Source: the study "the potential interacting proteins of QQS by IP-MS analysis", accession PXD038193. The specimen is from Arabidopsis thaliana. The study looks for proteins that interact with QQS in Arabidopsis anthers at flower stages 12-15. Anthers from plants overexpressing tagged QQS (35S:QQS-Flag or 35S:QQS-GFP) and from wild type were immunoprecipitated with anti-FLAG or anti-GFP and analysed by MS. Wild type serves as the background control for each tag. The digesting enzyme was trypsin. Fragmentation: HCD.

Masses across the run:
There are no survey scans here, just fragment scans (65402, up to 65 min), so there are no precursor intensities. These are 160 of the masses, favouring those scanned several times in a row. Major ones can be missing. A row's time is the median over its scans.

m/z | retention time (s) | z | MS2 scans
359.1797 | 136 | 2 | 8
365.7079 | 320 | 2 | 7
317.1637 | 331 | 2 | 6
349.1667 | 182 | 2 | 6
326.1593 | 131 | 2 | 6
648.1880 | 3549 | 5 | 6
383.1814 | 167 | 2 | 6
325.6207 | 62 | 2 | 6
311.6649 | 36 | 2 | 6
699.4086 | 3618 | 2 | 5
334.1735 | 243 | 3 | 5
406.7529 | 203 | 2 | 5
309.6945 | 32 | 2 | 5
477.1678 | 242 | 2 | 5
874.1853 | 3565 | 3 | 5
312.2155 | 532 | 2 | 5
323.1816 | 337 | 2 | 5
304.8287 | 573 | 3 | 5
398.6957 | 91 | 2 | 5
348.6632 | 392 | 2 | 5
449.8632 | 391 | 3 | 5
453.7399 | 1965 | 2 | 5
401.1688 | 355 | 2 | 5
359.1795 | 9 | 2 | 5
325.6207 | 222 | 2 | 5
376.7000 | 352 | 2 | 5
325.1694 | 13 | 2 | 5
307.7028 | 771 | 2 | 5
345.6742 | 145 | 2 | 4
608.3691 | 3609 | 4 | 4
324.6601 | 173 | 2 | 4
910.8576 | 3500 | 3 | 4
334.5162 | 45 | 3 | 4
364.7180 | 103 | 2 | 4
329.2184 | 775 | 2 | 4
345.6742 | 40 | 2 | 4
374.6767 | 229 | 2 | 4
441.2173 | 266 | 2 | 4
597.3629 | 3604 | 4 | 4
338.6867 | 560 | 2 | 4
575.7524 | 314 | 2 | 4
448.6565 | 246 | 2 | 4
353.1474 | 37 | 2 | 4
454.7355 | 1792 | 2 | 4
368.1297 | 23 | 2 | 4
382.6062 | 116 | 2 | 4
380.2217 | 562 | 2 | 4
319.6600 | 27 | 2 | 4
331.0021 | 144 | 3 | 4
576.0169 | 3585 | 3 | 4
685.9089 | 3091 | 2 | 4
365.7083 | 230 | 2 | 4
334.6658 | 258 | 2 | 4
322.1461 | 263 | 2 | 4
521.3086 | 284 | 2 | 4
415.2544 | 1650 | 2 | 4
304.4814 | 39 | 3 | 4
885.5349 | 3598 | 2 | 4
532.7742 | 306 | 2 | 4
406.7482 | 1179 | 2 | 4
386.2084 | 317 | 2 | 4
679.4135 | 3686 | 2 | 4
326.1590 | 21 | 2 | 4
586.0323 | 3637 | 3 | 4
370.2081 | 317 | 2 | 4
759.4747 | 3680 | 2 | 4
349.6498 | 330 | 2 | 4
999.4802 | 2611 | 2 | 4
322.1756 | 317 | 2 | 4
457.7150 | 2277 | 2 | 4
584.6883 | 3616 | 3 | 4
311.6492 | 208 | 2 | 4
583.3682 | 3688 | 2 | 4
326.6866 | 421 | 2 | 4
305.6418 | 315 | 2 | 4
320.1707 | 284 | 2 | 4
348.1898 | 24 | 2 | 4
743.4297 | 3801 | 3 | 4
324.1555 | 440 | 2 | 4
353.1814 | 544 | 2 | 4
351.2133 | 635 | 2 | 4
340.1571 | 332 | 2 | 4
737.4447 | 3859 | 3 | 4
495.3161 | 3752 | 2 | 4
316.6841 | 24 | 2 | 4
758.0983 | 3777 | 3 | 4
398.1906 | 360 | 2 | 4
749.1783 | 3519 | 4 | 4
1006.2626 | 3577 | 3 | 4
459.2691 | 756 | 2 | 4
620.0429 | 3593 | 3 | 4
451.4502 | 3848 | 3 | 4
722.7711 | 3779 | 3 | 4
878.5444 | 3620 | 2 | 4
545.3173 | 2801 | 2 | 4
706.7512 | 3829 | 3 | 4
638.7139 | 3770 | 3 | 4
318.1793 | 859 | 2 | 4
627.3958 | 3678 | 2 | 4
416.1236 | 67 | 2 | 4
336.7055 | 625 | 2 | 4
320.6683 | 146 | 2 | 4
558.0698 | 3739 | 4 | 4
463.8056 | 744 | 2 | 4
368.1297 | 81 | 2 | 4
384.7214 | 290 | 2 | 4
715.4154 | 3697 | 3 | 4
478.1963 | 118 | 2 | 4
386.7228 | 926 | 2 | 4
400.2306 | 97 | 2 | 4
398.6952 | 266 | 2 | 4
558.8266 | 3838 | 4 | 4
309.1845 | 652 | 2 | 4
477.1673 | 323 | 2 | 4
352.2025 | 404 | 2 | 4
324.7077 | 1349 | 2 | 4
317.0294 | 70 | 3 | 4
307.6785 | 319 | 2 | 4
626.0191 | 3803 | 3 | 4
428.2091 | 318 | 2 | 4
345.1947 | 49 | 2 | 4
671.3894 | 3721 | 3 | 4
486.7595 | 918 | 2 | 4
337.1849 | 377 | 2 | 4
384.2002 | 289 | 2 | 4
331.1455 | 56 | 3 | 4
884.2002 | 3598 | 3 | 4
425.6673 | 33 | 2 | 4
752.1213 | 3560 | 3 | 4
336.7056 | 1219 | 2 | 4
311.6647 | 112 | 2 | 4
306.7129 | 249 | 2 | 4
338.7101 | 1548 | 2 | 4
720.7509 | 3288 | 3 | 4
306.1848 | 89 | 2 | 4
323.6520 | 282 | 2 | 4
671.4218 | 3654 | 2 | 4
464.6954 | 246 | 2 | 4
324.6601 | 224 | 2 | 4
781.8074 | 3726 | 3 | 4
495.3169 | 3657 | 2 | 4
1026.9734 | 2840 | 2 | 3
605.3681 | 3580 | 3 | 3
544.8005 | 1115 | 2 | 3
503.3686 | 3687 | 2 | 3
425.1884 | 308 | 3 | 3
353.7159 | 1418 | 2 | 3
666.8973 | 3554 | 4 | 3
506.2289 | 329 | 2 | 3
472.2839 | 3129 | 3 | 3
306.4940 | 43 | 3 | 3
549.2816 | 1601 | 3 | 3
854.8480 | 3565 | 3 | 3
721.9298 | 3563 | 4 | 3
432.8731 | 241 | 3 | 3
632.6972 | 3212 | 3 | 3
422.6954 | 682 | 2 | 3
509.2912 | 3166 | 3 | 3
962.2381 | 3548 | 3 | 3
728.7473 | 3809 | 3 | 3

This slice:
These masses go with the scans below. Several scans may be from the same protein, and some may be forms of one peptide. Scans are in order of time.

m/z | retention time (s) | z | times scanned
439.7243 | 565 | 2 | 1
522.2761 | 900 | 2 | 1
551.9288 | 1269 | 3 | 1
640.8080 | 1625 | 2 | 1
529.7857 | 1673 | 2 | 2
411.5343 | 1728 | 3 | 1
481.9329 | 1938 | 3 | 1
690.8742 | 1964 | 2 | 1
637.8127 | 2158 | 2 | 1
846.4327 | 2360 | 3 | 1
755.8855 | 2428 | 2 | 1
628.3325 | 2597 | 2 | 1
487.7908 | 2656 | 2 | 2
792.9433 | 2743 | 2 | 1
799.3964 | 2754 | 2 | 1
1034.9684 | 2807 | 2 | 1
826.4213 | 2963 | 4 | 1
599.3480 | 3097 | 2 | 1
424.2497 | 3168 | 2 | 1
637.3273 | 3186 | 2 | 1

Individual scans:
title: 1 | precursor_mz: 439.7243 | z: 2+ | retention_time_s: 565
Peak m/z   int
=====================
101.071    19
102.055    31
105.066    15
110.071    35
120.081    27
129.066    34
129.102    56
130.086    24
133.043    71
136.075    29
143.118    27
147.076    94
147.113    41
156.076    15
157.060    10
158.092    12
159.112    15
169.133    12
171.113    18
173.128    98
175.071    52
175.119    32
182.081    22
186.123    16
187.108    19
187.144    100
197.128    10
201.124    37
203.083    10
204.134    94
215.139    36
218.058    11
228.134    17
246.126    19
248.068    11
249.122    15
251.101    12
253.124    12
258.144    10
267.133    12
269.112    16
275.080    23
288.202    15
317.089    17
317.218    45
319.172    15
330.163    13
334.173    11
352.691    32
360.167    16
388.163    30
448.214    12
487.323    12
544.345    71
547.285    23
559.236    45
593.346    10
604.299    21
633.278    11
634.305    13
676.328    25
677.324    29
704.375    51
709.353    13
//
Sequences that fit:
* SSC(cam)GGIIGK (99%)
From: Protein BTR1 (BTR1, Q9LZ82)
Fragment annotation: y1-H2O = 129.102, y1-NH3 = 130.086, immonium C(cam) = 133.043, a2 = 147.076, y1 = 147.113, b2-H2O = 157.060, b2 = 175.071, y2-H2O = 186.123, y2-NH3 = 187.108, y2 = 204.134, internal GGI = 228.134, internal C(cam)GG = 275.080, b3-H2O = 317.089, y3 = 317.218, y7²⁺ = 352.691, internal C(cam)GGI = 388.163, y5 = 487.323, y6 = 544.345, y7 = 704.375

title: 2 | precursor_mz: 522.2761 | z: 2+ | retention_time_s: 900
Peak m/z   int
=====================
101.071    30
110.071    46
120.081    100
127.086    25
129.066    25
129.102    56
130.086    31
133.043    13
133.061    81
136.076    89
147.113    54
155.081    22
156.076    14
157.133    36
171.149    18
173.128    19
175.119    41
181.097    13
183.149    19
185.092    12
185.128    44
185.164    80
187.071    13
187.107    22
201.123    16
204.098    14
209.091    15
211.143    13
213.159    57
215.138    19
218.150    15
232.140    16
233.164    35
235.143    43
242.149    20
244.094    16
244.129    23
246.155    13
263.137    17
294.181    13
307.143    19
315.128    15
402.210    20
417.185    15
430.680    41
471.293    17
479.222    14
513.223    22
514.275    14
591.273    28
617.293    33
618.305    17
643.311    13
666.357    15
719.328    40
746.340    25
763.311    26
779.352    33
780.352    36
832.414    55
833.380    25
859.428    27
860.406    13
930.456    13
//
Sequences that fit:
* LALENAEQR (90%)
From: Protein NPGR2 (NPGR2, Q66GN3)
Fragment annotation: immonium Q = 101.071, a2 = 157.133, y1 = 175.119, b2 = 185.128, y5 = 617.293, y6 = 746.340, y7 = 859.428, y8 = 930.456

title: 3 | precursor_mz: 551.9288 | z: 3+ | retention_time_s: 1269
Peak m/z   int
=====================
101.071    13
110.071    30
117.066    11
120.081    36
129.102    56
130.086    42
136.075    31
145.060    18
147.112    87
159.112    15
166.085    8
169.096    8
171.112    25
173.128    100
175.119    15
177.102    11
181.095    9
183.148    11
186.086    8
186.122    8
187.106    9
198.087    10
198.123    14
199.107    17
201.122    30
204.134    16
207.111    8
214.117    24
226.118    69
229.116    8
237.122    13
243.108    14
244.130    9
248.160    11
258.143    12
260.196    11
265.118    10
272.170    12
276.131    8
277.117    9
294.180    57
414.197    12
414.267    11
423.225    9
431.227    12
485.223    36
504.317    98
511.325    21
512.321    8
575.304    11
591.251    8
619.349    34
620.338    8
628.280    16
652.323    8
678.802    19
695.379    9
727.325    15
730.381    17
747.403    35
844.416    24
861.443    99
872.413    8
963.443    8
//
Sequences that fit:
* SLPTYESSHEFQTK (99%)
From: Cyclin-dependent kinase C-2 (CDKC-2, Q8W4P1) (or a close relative)
Fragment annotation: immonium Q = 101.071, immonium H = 110.071, immonium F = 120.081, y1-H2O = 129.102, y1-NH3 = 130.086, immonium Y = 136.075, y1 = 147.112, a2 = 173.128, b2 = 201.122, y2 = 248.160, y12³⁺ = 485.223, y10²⁺ = 628.280, y5 = 652.323, y11²⁺ = 678.802, y12²⁺ = 727.325, y8 = 963.443

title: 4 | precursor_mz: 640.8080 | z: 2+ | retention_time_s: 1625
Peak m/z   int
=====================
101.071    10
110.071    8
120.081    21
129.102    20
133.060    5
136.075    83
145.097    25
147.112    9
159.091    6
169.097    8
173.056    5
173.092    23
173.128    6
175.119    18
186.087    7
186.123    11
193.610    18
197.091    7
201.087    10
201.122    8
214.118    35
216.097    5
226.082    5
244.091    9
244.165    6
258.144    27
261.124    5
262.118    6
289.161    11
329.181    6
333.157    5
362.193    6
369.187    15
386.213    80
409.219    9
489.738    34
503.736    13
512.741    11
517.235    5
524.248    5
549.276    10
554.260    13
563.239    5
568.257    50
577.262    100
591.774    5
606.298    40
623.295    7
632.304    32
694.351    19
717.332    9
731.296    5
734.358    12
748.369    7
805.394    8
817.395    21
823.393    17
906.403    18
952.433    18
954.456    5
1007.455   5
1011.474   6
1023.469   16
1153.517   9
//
Sequences that fit:
* SGLAEEGLDYAR (99%)
From: Protein NPGR2 (NPGR2, Q66GN3)
Fragment annotation: immonium Y = 136.075, y1 = 175.119, b3 = 258.144, b4 = 329.181, y3 = 409.219, y4 = 524.248, y6 = 694.351, y7 = 823.393, y8 = 952.433, y9 = 1023.469
Probably mixed in: TAENFANYTGDQGYPGGR [z=3] - b2 = 173.092, y3 = 289.161, y4 = 386.213, y5 = 549.276, y6 = 606.298, y7 = 734.358, y9 = 906.403, y10 = 1007.455

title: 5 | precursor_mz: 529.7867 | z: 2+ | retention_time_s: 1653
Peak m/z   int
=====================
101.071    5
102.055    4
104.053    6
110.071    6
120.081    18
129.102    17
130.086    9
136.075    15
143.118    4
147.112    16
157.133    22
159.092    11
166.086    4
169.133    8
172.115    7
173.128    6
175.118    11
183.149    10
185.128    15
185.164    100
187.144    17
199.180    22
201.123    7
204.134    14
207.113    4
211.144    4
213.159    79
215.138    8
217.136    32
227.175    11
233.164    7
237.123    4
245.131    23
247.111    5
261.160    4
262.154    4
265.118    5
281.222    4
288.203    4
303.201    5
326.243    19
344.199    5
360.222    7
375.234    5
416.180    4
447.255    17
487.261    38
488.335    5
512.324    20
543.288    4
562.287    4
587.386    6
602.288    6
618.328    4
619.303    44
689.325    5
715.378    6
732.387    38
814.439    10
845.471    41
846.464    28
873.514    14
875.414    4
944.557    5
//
Sequences that fit:
* MLVLDPSQR (99%)
From: Cyclin-dependent kinase C-2 (CDKC-2, Q8W4P1)
Fragment annotation: immonium Q = 101.071, immonium M = 104.053, y1 = 175.118, a2 = 217.136, b2 = 245.131, b3 = 344.199, y4 = 487.261, y5 = 602.288, y6 = 715.378, y7 = 814.439

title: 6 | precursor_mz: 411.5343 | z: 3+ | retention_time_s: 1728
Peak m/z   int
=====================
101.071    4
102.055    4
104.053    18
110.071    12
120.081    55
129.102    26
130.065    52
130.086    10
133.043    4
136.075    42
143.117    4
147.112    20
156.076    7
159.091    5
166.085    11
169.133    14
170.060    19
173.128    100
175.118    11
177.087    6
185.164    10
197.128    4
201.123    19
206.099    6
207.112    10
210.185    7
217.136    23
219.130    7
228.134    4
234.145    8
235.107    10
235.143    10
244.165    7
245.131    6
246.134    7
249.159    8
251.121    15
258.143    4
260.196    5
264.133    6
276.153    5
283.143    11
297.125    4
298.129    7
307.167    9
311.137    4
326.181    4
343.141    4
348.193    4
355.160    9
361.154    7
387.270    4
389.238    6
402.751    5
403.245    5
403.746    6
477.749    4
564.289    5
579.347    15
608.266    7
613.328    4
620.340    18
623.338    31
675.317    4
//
Sequences that fit: unassigned

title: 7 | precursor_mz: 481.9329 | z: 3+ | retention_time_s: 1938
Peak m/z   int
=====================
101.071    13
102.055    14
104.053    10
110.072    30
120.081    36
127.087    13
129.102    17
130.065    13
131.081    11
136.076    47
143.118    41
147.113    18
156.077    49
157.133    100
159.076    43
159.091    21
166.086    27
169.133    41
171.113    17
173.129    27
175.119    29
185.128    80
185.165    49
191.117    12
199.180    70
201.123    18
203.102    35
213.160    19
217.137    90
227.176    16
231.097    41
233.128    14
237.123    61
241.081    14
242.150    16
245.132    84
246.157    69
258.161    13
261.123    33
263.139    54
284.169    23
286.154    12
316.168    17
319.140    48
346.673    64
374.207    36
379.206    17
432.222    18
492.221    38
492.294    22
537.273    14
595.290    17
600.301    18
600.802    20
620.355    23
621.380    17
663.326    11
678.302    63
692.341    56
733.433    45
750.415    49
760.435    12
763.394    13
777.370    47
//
Sequences that fit:
* IIQEEASYLLHK (90%)
From: Phenylacetaldehyde synthase (ELI5, Q8RY79)
Fragment annotation: immonium Q = 101.071, immonium E = 102.055, immonium H = 110.072, y1-H2O = 129.102, immonium Y = 136.076, y1 = 147.113, a2 = 199.180, b2 = 227.176, y2 = 284.169, y10-H2O²⁺ = 600.301, y10-NH3²⁺ = 600.802, y6 = 760.435

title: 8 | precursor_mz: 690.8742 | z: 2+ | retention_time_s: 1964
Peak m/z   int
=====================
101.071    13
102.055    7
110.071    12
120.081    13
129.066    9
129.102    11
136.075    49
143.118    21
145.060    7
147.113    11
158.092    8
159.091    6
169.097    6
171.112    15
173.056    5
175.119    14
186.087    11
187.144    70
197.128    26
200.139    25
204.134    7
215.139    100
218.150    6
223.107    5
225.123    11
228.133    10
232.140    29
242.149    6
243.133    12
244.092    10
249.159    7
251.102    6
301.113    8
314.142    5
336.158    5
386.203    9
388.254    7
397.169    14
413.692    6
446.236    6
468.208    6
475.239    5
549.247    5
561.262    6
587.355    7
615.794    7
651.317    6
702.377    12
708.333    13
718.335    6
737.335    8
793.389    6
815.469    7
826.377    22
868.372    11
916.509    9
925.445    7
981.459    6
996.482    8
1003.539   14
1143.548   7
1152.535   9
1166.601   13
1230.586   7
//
Sequences that fit:
* TLYSTLDAQGIAK (99%)
From: Flavin-containing monooxygenase FMO GS-OX-like 4 (At1g62600, Q94BV5)
Fragment annotation: immonium Q = 101.071, y1-H2O = 129.102, immonium Y = 136.075, internal GI-CO = 143.118, y1 = 147.113, internal QG-CO = 158.092, internal GI = 171.112, internal QG = 186.087, a2 = 187.144, b2-H2O = 197.128, y2-H2O = 200.139, b2 = 215.139, y2 = 218.150, internal YS-CO = 223.107, internal GIA = 242.149, internal YS = 251.102, y4 = 388.254, y6 = 587.355, y7 = 702.377, y9 = 916.509, y10 = 1003.539, y11 = 1166.601
Probably mixed in: EINGAGINASFAVHQDVDGR [z=3] - y1 = 175.119, y2 = 232.140, b2 = 243.133, y4 = 446.236, y5 = 561.262, y7 = 826.377, y8 = 925.445, y9 = 996.482, y10 = 1143.548, y11 = 1230.586

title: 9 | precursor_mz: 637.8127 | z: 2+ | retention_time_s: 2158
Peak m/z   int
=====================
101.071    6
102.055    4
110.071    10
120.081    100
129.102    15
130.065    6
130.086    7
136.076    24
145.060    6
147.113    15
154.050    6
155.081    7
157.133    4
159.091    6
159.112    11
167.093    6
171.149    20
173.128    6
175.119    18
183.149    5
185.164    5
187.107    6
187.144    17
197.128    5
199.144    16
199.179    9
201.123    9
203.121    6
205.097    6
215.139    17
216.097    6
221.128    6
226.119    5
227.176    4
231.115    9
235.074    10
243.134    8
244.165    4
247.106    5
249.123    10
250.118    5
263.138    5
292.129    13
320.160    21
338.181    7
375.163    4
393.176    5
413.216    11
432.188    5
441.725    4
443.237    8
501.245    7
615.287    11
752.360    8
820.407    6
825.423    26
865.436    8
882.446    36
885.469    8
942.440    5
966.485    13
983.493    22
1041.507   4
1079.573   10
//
Sequences that fit:
* SGFTGPLNYYR (99%)
From: soluble epoxide hydrolase (AT9943_LOCUS13297, A0A7G2ERS0)
Fragment annotation: immonium F = 120.081, immonium Y = 136.076, b2 = 145.060, internal GP = 155.081, y1 = 175.119, internal GF = 205.097, internal FT-CO = 221.128, internal FT = 249.123, b3 = 292.129, y2 = 338.181, b4-H2O = 375.163, b4 = 393.176, y6²⁺ = 413.216, b5-H2O = 432.188, y7²⁺ = 441.725, y3 = 501.245, y4 = 615.287, y6 = 825.423, y7 = 882.446, y8 = 983.493

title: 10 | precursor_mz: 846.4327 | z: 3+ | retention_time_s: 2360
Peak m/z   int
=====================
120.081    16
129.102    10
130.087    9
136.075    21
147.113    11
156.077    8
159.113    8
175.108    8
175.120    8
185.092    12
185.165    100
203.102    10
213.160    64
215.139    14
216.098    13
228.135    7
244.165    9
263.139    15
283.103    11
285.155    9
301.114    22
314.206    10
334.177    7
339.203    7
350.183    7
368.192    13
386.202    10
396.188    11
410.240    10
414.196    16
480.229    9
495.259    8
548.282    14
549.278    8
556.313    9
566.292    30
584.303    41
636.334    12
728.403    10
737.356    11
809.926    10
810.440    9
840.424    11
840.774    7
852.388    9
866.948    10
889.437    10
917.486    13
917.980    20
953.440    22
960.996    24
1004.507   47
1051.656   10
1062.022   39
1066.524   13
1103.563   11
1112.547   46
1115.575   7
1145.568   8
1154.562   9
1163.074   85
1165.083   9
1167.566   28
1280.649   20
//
Sequences that fit:
* VLTTDSSTNYALRPESLQEAVSR (99%)
From: Phenylacetaldehyde synthase (ELI5, Q8RY79)
Fragment annotation: immonium Y = 136.075, internal TT-CO = 175.108, y1 = 175.120, internal TT-H2O = 185.092, a2 = 185.165, internal TT = 203.102, b2 = 213.160, internal LT = 215.139, internal TN = 216.098, b3 = 314.206, y10-H2O²⁺ = 549.278, y11²⁺ = 636.334, y13²⁺ = 728.403, y14²⁺ = 809.926, precursor-H2O³⁺ = 840.424, precursor-NH3³⁺ = 840.774, y15²⁺ = 866.948, y16²⁺ = 917.486, y16²⁺ M+1 = 917.980, y17²⁺ = 960.996, y18²⁺ = 1004.507, y19²⁺ = 1062.022, y20²⁺ = 1112.547, y10 = 1115.575, y21-NH3²⁺ = 1154.562, y21²⁺ = 1163.074

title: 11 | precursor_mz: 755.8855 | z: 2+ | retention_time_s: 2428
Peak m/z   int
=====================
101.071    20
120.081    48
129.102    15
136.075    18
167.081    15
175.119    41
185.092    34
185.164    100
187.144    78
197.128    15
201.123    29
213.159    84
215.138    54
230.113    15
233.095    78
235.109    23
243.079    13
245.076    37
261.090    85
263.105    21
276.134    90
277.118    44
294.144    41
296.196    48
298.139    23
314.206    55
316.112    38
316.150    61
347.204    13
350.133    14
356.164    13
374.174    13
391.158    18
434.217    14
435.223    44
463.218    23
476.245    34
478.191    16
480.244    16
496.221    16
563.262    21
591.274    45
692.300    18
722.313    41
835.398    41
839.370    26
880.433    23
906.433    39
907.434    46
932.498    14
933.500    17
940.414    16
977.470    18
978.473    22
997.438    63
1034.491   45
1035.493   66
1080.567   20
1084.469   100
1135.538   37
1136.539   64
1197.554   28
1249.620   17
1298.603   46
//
Sequences that fit:
* LVTLSGTFEEQMR (99%)
From: Protein BTR1 (BTR1, Q9LZ82)
Fragment annotation: immonium Q = 101.071, immonium F = 120.081, y1 = 175.119, a2 = 185.164, b2 = 213.159, b3-H2O = 296.196, b3 = 314.206, y3 = 434.217, y4 = 563.262, y5 = 692.300, y6 = 839.370, y7 = 940.414, y8 = 997.438, y9 = 1084.469, y10 = 1197.554, y11 = 1298.603
Probably mixed in: EMLTGAALMDEATR [z=2] - b2 = 261.090, y3 = 347.204, b3 = 374.174, y4 = 476.245, y5 = 591.274, y6 = 722.313, y7 = 835.398, y8 = 906.433, y9 = 977.470, y10 = 1034.491, y11 = 1135.538

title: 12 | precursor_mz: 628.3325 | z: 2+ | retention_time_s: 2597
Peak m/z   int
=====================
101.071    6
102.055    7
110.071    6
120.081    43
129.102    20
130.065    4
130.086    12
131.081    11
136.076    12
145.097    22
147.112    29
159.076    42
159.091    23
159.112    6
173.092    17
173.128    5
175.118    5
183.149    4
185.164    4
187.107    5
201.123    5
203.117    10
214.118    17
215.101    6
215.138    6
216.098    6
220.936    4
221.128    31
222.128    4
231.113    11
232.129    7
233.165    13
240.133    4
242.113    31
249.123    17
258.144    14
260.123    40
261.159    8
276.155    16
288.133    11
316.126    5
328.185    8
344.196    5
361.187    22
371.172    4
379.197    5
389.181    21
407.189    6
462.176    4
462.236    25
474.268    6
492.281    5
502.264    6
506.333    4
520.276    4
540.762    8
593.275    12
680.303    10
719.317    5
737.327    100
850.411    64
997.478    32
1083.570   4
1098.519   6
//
Sequences that fit:
* TAEDAYVFLVK (90%)
From: Serine carboxypeptidase-like 26 (SCPL26, Q9ZQQ0)
Fragment annotation: immonium E = 102.055, immonium F = 120.081, y1-H2O = 129.102, y1-NH3 = 130.086, immonium Y = 136.076, a2 = 145.097, y1 = 147.112, b2 = 173.092, y4 = 506.333, y9 = 1083.570
Probably mixed in: TGTFLGSMWEK [z=2] - b2 = 159.076, b3 = 260.123, y2 = 276.155, b4 = 407.189, y3 = 462.236, b5 = 520.276, y4 = 593.275, y5 = 680.303, y6 = 737.327, y7 = 850.411, y8 = 997.478

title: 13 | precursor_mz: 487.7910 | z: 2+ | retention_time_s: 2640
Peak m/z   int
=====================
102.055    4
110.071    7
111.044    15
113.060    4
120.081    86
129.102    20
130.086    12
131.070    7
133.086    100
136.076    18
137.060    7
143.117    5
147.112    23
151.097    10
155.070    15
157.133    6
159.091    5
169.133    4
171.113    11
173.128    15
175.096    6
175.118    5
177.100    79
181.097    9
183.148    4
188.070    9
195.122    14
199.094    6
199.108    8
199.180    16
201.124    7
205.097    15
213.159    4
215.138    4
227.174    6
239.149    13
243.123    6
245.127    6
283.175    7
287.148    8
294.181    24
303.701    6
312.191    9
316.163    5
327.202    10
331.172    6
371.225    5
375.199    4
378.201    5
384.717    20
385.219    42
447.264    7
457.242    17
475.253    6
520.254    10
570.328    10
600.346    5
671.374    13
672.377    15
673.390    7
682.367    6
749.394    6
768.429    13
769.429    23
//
Sequences that fit: not identified

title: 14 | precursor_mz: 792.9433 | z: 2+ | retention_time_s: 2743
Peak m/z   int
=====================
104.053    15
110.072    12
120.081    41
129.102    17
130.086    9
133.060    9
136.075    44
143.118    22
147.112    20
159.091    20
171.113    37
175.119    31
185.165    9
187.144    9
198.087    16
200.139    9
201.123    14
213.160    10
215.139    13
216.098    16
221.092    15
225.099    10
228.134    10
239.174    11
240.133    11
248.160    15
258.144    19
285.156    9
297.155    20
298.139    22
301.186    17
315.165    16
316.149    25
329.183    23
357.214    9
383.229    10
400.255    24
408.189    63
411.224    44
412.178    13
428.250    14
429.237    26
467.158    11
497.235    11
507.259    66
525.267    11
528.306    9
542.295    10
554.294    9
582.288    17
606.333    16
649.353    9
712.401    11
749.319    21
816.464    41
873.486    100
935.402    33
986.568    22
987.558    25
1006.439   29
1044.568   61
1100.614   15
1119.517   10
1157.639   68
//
Sequences that fit:
* VASGLGNLGPLVVC(cam)TK (99%)
From: 60S ribosomal export protein NMD3 (AT9943_LOCUS6298, A0A7G2EB84)
Fragment annotation: y1-H2O = 129.102, y1-NH3 = 130.086, a2 = 143.118, y1 = 147.112, b2 = 171.113, internal LV-CO = 185.165, internal ASG-H2O = 198.087, internal NL-CO = 200.139, internal LV = 213.160, internal ASG = 216.098, internal NL = 228.134, b3-H2O = 240.133, y2 = 248.160, b3 = 258.144, internal LGN = 285.156, b4-H2O = 297.155, b4 = 315.165, internal ASGL = 329.183, a5 = 400.255, y3 = 408.189, b5 = 428.250, y4 = 507.259, y10-NH3²⁺ = 542.295, b7-NH3 = 582.288, y5 = 606.333, b8 = 712.401, y7 = 816.464, y8 = 873.486, y9 = 986.568, y10 = 1100.614, y11 = 1157.639
Probably mixed in: YGMDLAWC(cam)EAVDR [z=2] - y1 = 175.119, b2 = 221.092, b4 = 467.158, y6 = 749.319, y7 = 935.402, y8 = 1006.439, y9 = 1119.517

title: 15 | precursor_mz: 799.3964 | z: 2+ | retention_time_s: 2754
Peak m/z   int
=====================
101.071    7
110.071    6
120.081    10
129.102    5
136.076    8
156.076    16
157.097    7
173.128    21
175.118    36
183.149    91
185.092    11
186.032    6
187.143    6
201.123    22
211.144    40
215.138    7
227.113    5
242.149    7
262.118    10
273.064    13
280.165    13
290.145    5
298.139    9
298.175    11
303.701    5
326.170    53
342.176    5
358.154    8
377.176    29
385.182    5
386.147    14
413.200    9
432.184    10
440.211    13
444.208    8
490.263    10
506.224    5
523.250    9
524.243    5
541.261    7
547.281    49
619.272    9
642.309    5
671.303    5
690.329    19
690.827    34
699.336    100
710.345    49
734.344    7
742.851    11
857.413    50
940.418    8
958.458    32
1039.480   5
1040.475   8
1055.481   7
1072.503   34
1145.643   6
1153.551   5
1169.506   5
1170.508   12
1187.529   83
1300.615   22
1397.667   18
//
Sequences that fit:
* ISPLDNTFYGLSDR (99%)
From: Protein BTR1 (BTR1, Q9LZ82)
Fragment annotation: immonium F = 120.081, immonium Y = 136.076, internal SP-CO = 157.097, a2 = 173.128, y1 = 175.118, internal PL-CO = 183.149, internal SP = 185.092, b2 = 201.123, internal PL = 211.144, b3-H2O = 280.165, y2 = 290.145, b3 = 298.175, internal PLD = 326.170, y3 = 377.176, internal SPLD = 413.200, internal PLDN = 440.211, internal LDNT = 444.208, y4 = 490.263, internal PLDNT = 541.261, y5 = 547.281, y12-H2O²⁺ = 690.329, y12-NH3²⁺ = 690.827, y12²⁺ = 699.336, y6 = 710.345, y13-NH3²⁺ = 734.344, y13²⁺ = 742.851, y7 = 857.413, y8 = 958.458, y9-NH3 = 1055.481, y9 = 1072.503, y10-NH3 = 1170.508, y10 = 1187.529, y11 = 1300.615, y12 = 1397.667

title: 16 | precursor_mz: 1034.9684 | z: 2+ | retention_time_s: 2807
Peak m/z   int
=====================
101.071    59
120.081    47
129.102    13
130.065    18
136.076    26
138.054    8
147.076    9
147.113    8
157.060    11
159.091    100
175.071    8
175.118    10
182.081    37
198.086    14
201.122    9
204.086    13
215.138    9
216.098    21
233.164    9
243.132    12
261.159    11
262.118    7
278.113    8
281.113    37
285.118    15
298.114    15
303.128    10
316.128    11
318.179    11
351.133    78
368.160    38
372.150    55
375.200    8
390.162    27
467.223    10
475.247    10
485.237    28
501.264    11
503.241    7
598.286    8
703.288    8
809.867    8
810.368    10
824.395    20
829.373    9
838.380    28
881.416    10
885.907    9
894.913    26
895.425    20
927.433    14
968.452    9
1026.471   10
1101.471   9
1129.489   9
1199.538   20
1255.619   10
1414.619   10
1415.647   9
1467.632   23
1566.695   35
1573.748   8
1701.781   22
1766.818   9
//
Sequences that fit:
* KKDEPAEESDGDLGFGLFD (99%)
From: Large ribosomal subunit protein P1w (RPP1A, Q8LCW9) (or a close relative)
Fragment annotation: immonium F = 120.081, y2 = 281.113, b4 = 501.264, y5 = 598.286, b15²⁺ = 809.867, b15²⁺ M+1 = 810.368, b16-H2O²⁺ = 829.373, b16²⁺ = 838.380, b17-H2O²⁺ = 885.907, b17²⁺ = 894.913, b8 = 927.433, b18²⁺ = 968.452, precursor-NH3²⁺ = 1026.471, b10 = 1129.489, b13 = 1414.619

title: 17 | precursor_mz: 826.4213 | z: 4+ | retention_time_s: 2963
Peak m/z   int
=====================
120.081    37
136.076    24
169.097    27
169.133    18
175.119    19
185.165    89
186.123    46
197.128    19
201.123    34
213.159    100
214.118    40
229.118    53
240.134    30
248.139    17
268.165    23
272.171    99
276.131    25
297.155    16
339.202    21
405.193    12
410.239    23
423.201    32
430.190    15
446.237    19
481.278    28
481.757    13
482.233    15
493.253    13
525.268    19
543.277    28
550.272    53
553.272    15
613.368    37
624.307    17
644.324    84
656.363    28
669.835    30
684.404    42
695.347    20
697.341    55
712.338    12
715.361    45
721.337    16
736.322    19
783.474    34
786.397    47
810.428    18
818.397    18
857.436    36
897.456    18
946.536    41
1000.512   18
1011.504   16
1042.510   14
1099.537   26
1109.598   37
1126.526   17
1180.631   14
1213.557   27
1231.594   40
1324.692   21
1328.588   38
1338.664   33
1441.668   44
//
Sequences that fit:
* NVTDLIMNVGAGGGGGAPVAAAAPAAGGGAAAAPAAEEK (90%)
From: Large ribosomal subunit protein P1w (RPP1A, Q8LCW9)
Fragment annotation: a2 = 186.123, b2 = 214.118, internal AAP = 240.134, internal APV = 268.165, b3-H2O = 297.155, internal APVA = 339.202, y3 = 405.193, internal PVAAA = 410.239, b4 = 430.190, internal PVAAAA = 481.278, y11²⁺ = 493.253, b5-H2O = 525.268, b5 = 543.277, y13²⁺ = 550.272, y6 = 644.324, b6 = 656.363, y16²⁺ = 669.835, y7 = 715.361, y8 = 786.397, y9 = 857.436, b9 = 1000.512, y12 = 1042.510, y13 = 1099.537, y16 = 1338.664
Probably mixed in: DIVGSAYYVAPEVLR [z=2] - y1 = 175.119, b2 = 229.118, y5 = 613.368, y6 = 684.404, y7 = 783.474, y8 = 946.536, y9 = 1109.598, y10 = 1180.631, y12 = 1324.692

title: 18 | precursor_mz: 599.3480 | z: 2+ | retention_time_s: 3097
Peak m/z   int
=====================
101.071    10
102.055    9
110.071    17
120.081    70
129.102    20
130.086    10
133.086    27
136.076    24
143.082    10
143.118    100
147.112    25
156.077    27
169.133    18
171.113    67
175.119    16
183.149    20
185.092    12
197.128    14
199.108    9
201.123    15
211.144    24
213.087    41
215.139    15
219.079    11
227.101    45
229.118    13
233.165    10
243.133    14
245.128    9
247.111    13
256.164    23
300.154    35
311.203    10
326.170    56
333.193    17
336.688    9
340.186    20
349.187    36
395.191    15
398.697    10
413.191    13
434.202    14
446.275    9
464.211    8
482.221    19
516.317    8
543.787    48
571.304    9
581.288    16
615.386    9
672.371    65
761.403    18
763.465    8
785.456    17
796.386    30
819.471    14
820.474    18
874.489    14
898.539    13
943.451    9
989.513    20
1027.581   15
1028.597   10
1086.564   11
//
Sequences that fit:
* AVELLPELWK (99%)
From: Protein NPGR2 (NPGR2, Q66GN3)
Fragment annotation: immonium E = 102.055, y1-H2O = 129.102, y1-NH3 = 130.086, a2 = 143.118, y1 = 147.112, b2 = 171.113, b3 = 300.154, y2 = 333.193, y5²⁺ = 336.688, internal LPE = 340.186, y3 = 446.275, y5 = 672.371, y6 = 785.456, y7 = 898.539, y8 = 1027.581

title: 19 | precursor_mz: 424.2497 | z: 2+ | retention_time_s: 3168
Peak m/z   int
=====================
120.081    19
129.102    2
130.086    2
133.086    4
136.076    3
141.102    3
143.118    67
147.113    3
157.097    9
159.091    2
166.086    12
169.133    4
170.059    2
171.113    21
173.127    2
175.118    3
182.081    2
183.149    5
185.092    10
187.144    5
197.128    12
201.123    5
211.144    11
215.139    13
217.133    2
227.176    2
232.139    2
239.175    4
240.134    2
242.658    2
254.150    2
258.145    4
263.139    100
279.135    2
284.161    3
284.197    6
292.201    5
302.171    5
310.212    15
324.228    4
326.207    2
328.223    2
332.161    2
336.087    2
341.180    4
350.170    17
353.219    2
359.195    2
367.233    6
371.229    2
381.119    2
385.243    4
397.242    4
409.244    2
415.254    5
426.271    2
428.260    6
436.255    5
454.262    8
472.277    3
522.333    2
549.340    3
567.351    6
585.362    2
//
Sequences that fit:
* YVLLDPK (90%)
From: Uncharacterized mitochondrial protein AtMg00740 (AtMg00740, P92515)
Fragment annotation: y1-H2O = 129.102, y1-NH3 = 130.086, immonium Y = 136.076, y1 = 147.113, b2 = 263.139, y3-H2O = 341.180, y3 = 359.195, y4-H2O = 454.262, y4 = 472.277, y5-H2O = 567.351, y5 = 585.362

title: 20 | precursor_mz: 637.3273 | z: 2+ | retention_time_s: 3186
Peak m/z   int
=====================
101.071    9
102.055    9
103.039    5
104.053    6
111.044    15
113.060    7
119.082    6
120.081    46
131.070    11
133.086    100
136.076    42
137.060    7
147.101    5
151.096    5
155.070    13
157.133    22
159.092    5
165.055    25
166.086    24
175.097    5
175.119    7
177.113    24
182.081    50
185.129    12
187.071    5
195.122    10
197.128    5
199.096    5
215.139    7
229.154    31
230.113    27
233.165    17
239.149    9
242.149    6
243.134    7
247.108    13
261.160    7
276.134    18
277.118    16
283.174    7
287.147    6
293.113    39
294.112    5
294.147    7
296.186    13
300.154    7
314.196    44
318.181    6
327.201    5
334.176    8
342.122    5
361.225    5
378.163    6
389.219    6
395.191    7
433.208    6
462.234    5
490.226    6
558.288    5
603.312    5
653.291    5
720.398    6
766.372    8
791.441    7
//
Sequences that fit:
* IFGDGLYITQF (98%)
From: soluble epoxide hydrolase (AT9943_LOCUS13297, A0A7G2ERS0)
Fragment annotation: immonium Q = 101.071, immonium F = 120.081, immonium Y = 136.076, y1 = 166.086, a2 = 233.165, b2 = 261.160, y2-H2O = 276.134, y2-NH3 = 277.118, y2 = 294.147, b3 = 318.181, internal GLY = 334.176, y3-NH3 = 378.163, y3 = 395.191, b4 = 433.208, a5 = 462.234, b5 = 490.226, b6 = 603.312, b7 = 766.372

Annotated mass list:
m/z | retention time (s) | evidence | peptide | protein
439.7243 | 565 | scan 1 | SSC(cam)GGIIGK | BTR1
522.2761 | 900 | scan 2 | LALENAEQR | NPGR2
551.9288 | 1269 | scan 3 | SLPTYESSHEFQTK | CDKC-2 (or a close relative)
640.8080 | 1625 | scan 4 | SGLAEEGLDYAR | NPGR2
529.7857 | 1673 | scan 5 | MLVLDPSQR | CDKC-2
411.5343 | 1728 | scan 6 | unassigned | -
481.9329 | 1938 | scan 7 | IIQEEASYLLHK | ELI5
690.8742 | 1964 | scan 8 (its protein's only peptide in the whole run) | TLYSTLDAQGIAK | At1g62600 (rests on one peptide)
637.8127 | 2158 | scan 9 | SGFTGPLNYYR | soluble epoxide hydrolase (A0A7G2ERS0)
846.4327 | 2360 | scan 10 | VLTTDSSTNYALRPESLQEAVSR | ELI5
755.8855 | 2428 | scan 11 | LVTLSGTFEEQMR | BTR1
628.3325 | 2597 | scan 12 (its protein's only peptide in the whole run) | TAEDAYVFLVK | SCPL26 (rests on one peptide)
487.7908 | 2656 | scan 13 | unassigned | -
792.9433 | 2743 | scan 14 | VASGLGNLGPLVVC(cam)TK | 60S ribosomal export protein NMD3 (A0A7G2EB84)
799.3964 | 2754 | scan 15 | ISPLDNTFYGLSDR | BTR1
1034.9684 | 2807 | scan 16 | KKDEPAEESDGDLGFGLFD | RPP1A (or a close relative)
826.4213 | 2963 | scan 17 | NVTDLIMNVGAGGGGGAPVAAAAPAAGGGAAAAPAAEEK | RPP1A
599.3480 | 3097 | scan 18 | AVELLPELWK | NPGR2
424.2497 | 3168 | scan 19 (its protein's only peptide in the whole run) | YVLLDPK | AtMg00740 (rests on one peptide)
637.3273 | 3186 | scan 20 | IFGDGLYITQF | soluble epoxide hydrolase (A0A7G2ERS0)

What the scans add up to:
- Scans 1, 11 and 15: 3 peptides of Protein BTR1 (BTR1, Q9LZ82). These scans cover residues 130-138 and 156-182 of its 313 residues.
- Scans 2, 4 and 18: 3 peptides of Protein NPGR2 (NPGR2, Q66GN3). These scans cover residues 217-226, 397-408 and 471-479 of its 739 residues.
- Scans 3 and 5: 2 peptides of Cyclin-dependent kinase C-2 (CDKC-2, Q8W4P1). These scans cover residues 305-313 and 336-349 of its 513 residues. 1 of the peptides could also come from a close relative.
- Scans 7 and 10: 2 peptides of Phenylacetaldehyde synthase (ELI5, Q8RY79). These scans cover residues 212-234 and 479-490 of its 490 residues.
- Scans 9 and 20: 2 peptides of soluble epoxide hydrolase (AT9943_LOCUS13297, A0A7G2ERS0). These scans cover residues 146-156 and 224-234 of its 323 residues.
- Scans 16 and 17: 2 peptides of Large ribosomal subunit protein P1w (RPP1A, Q8LCW9). These scans cover residues 55-112 of its 112 residues. 1 of the peptides could also come from a close relative.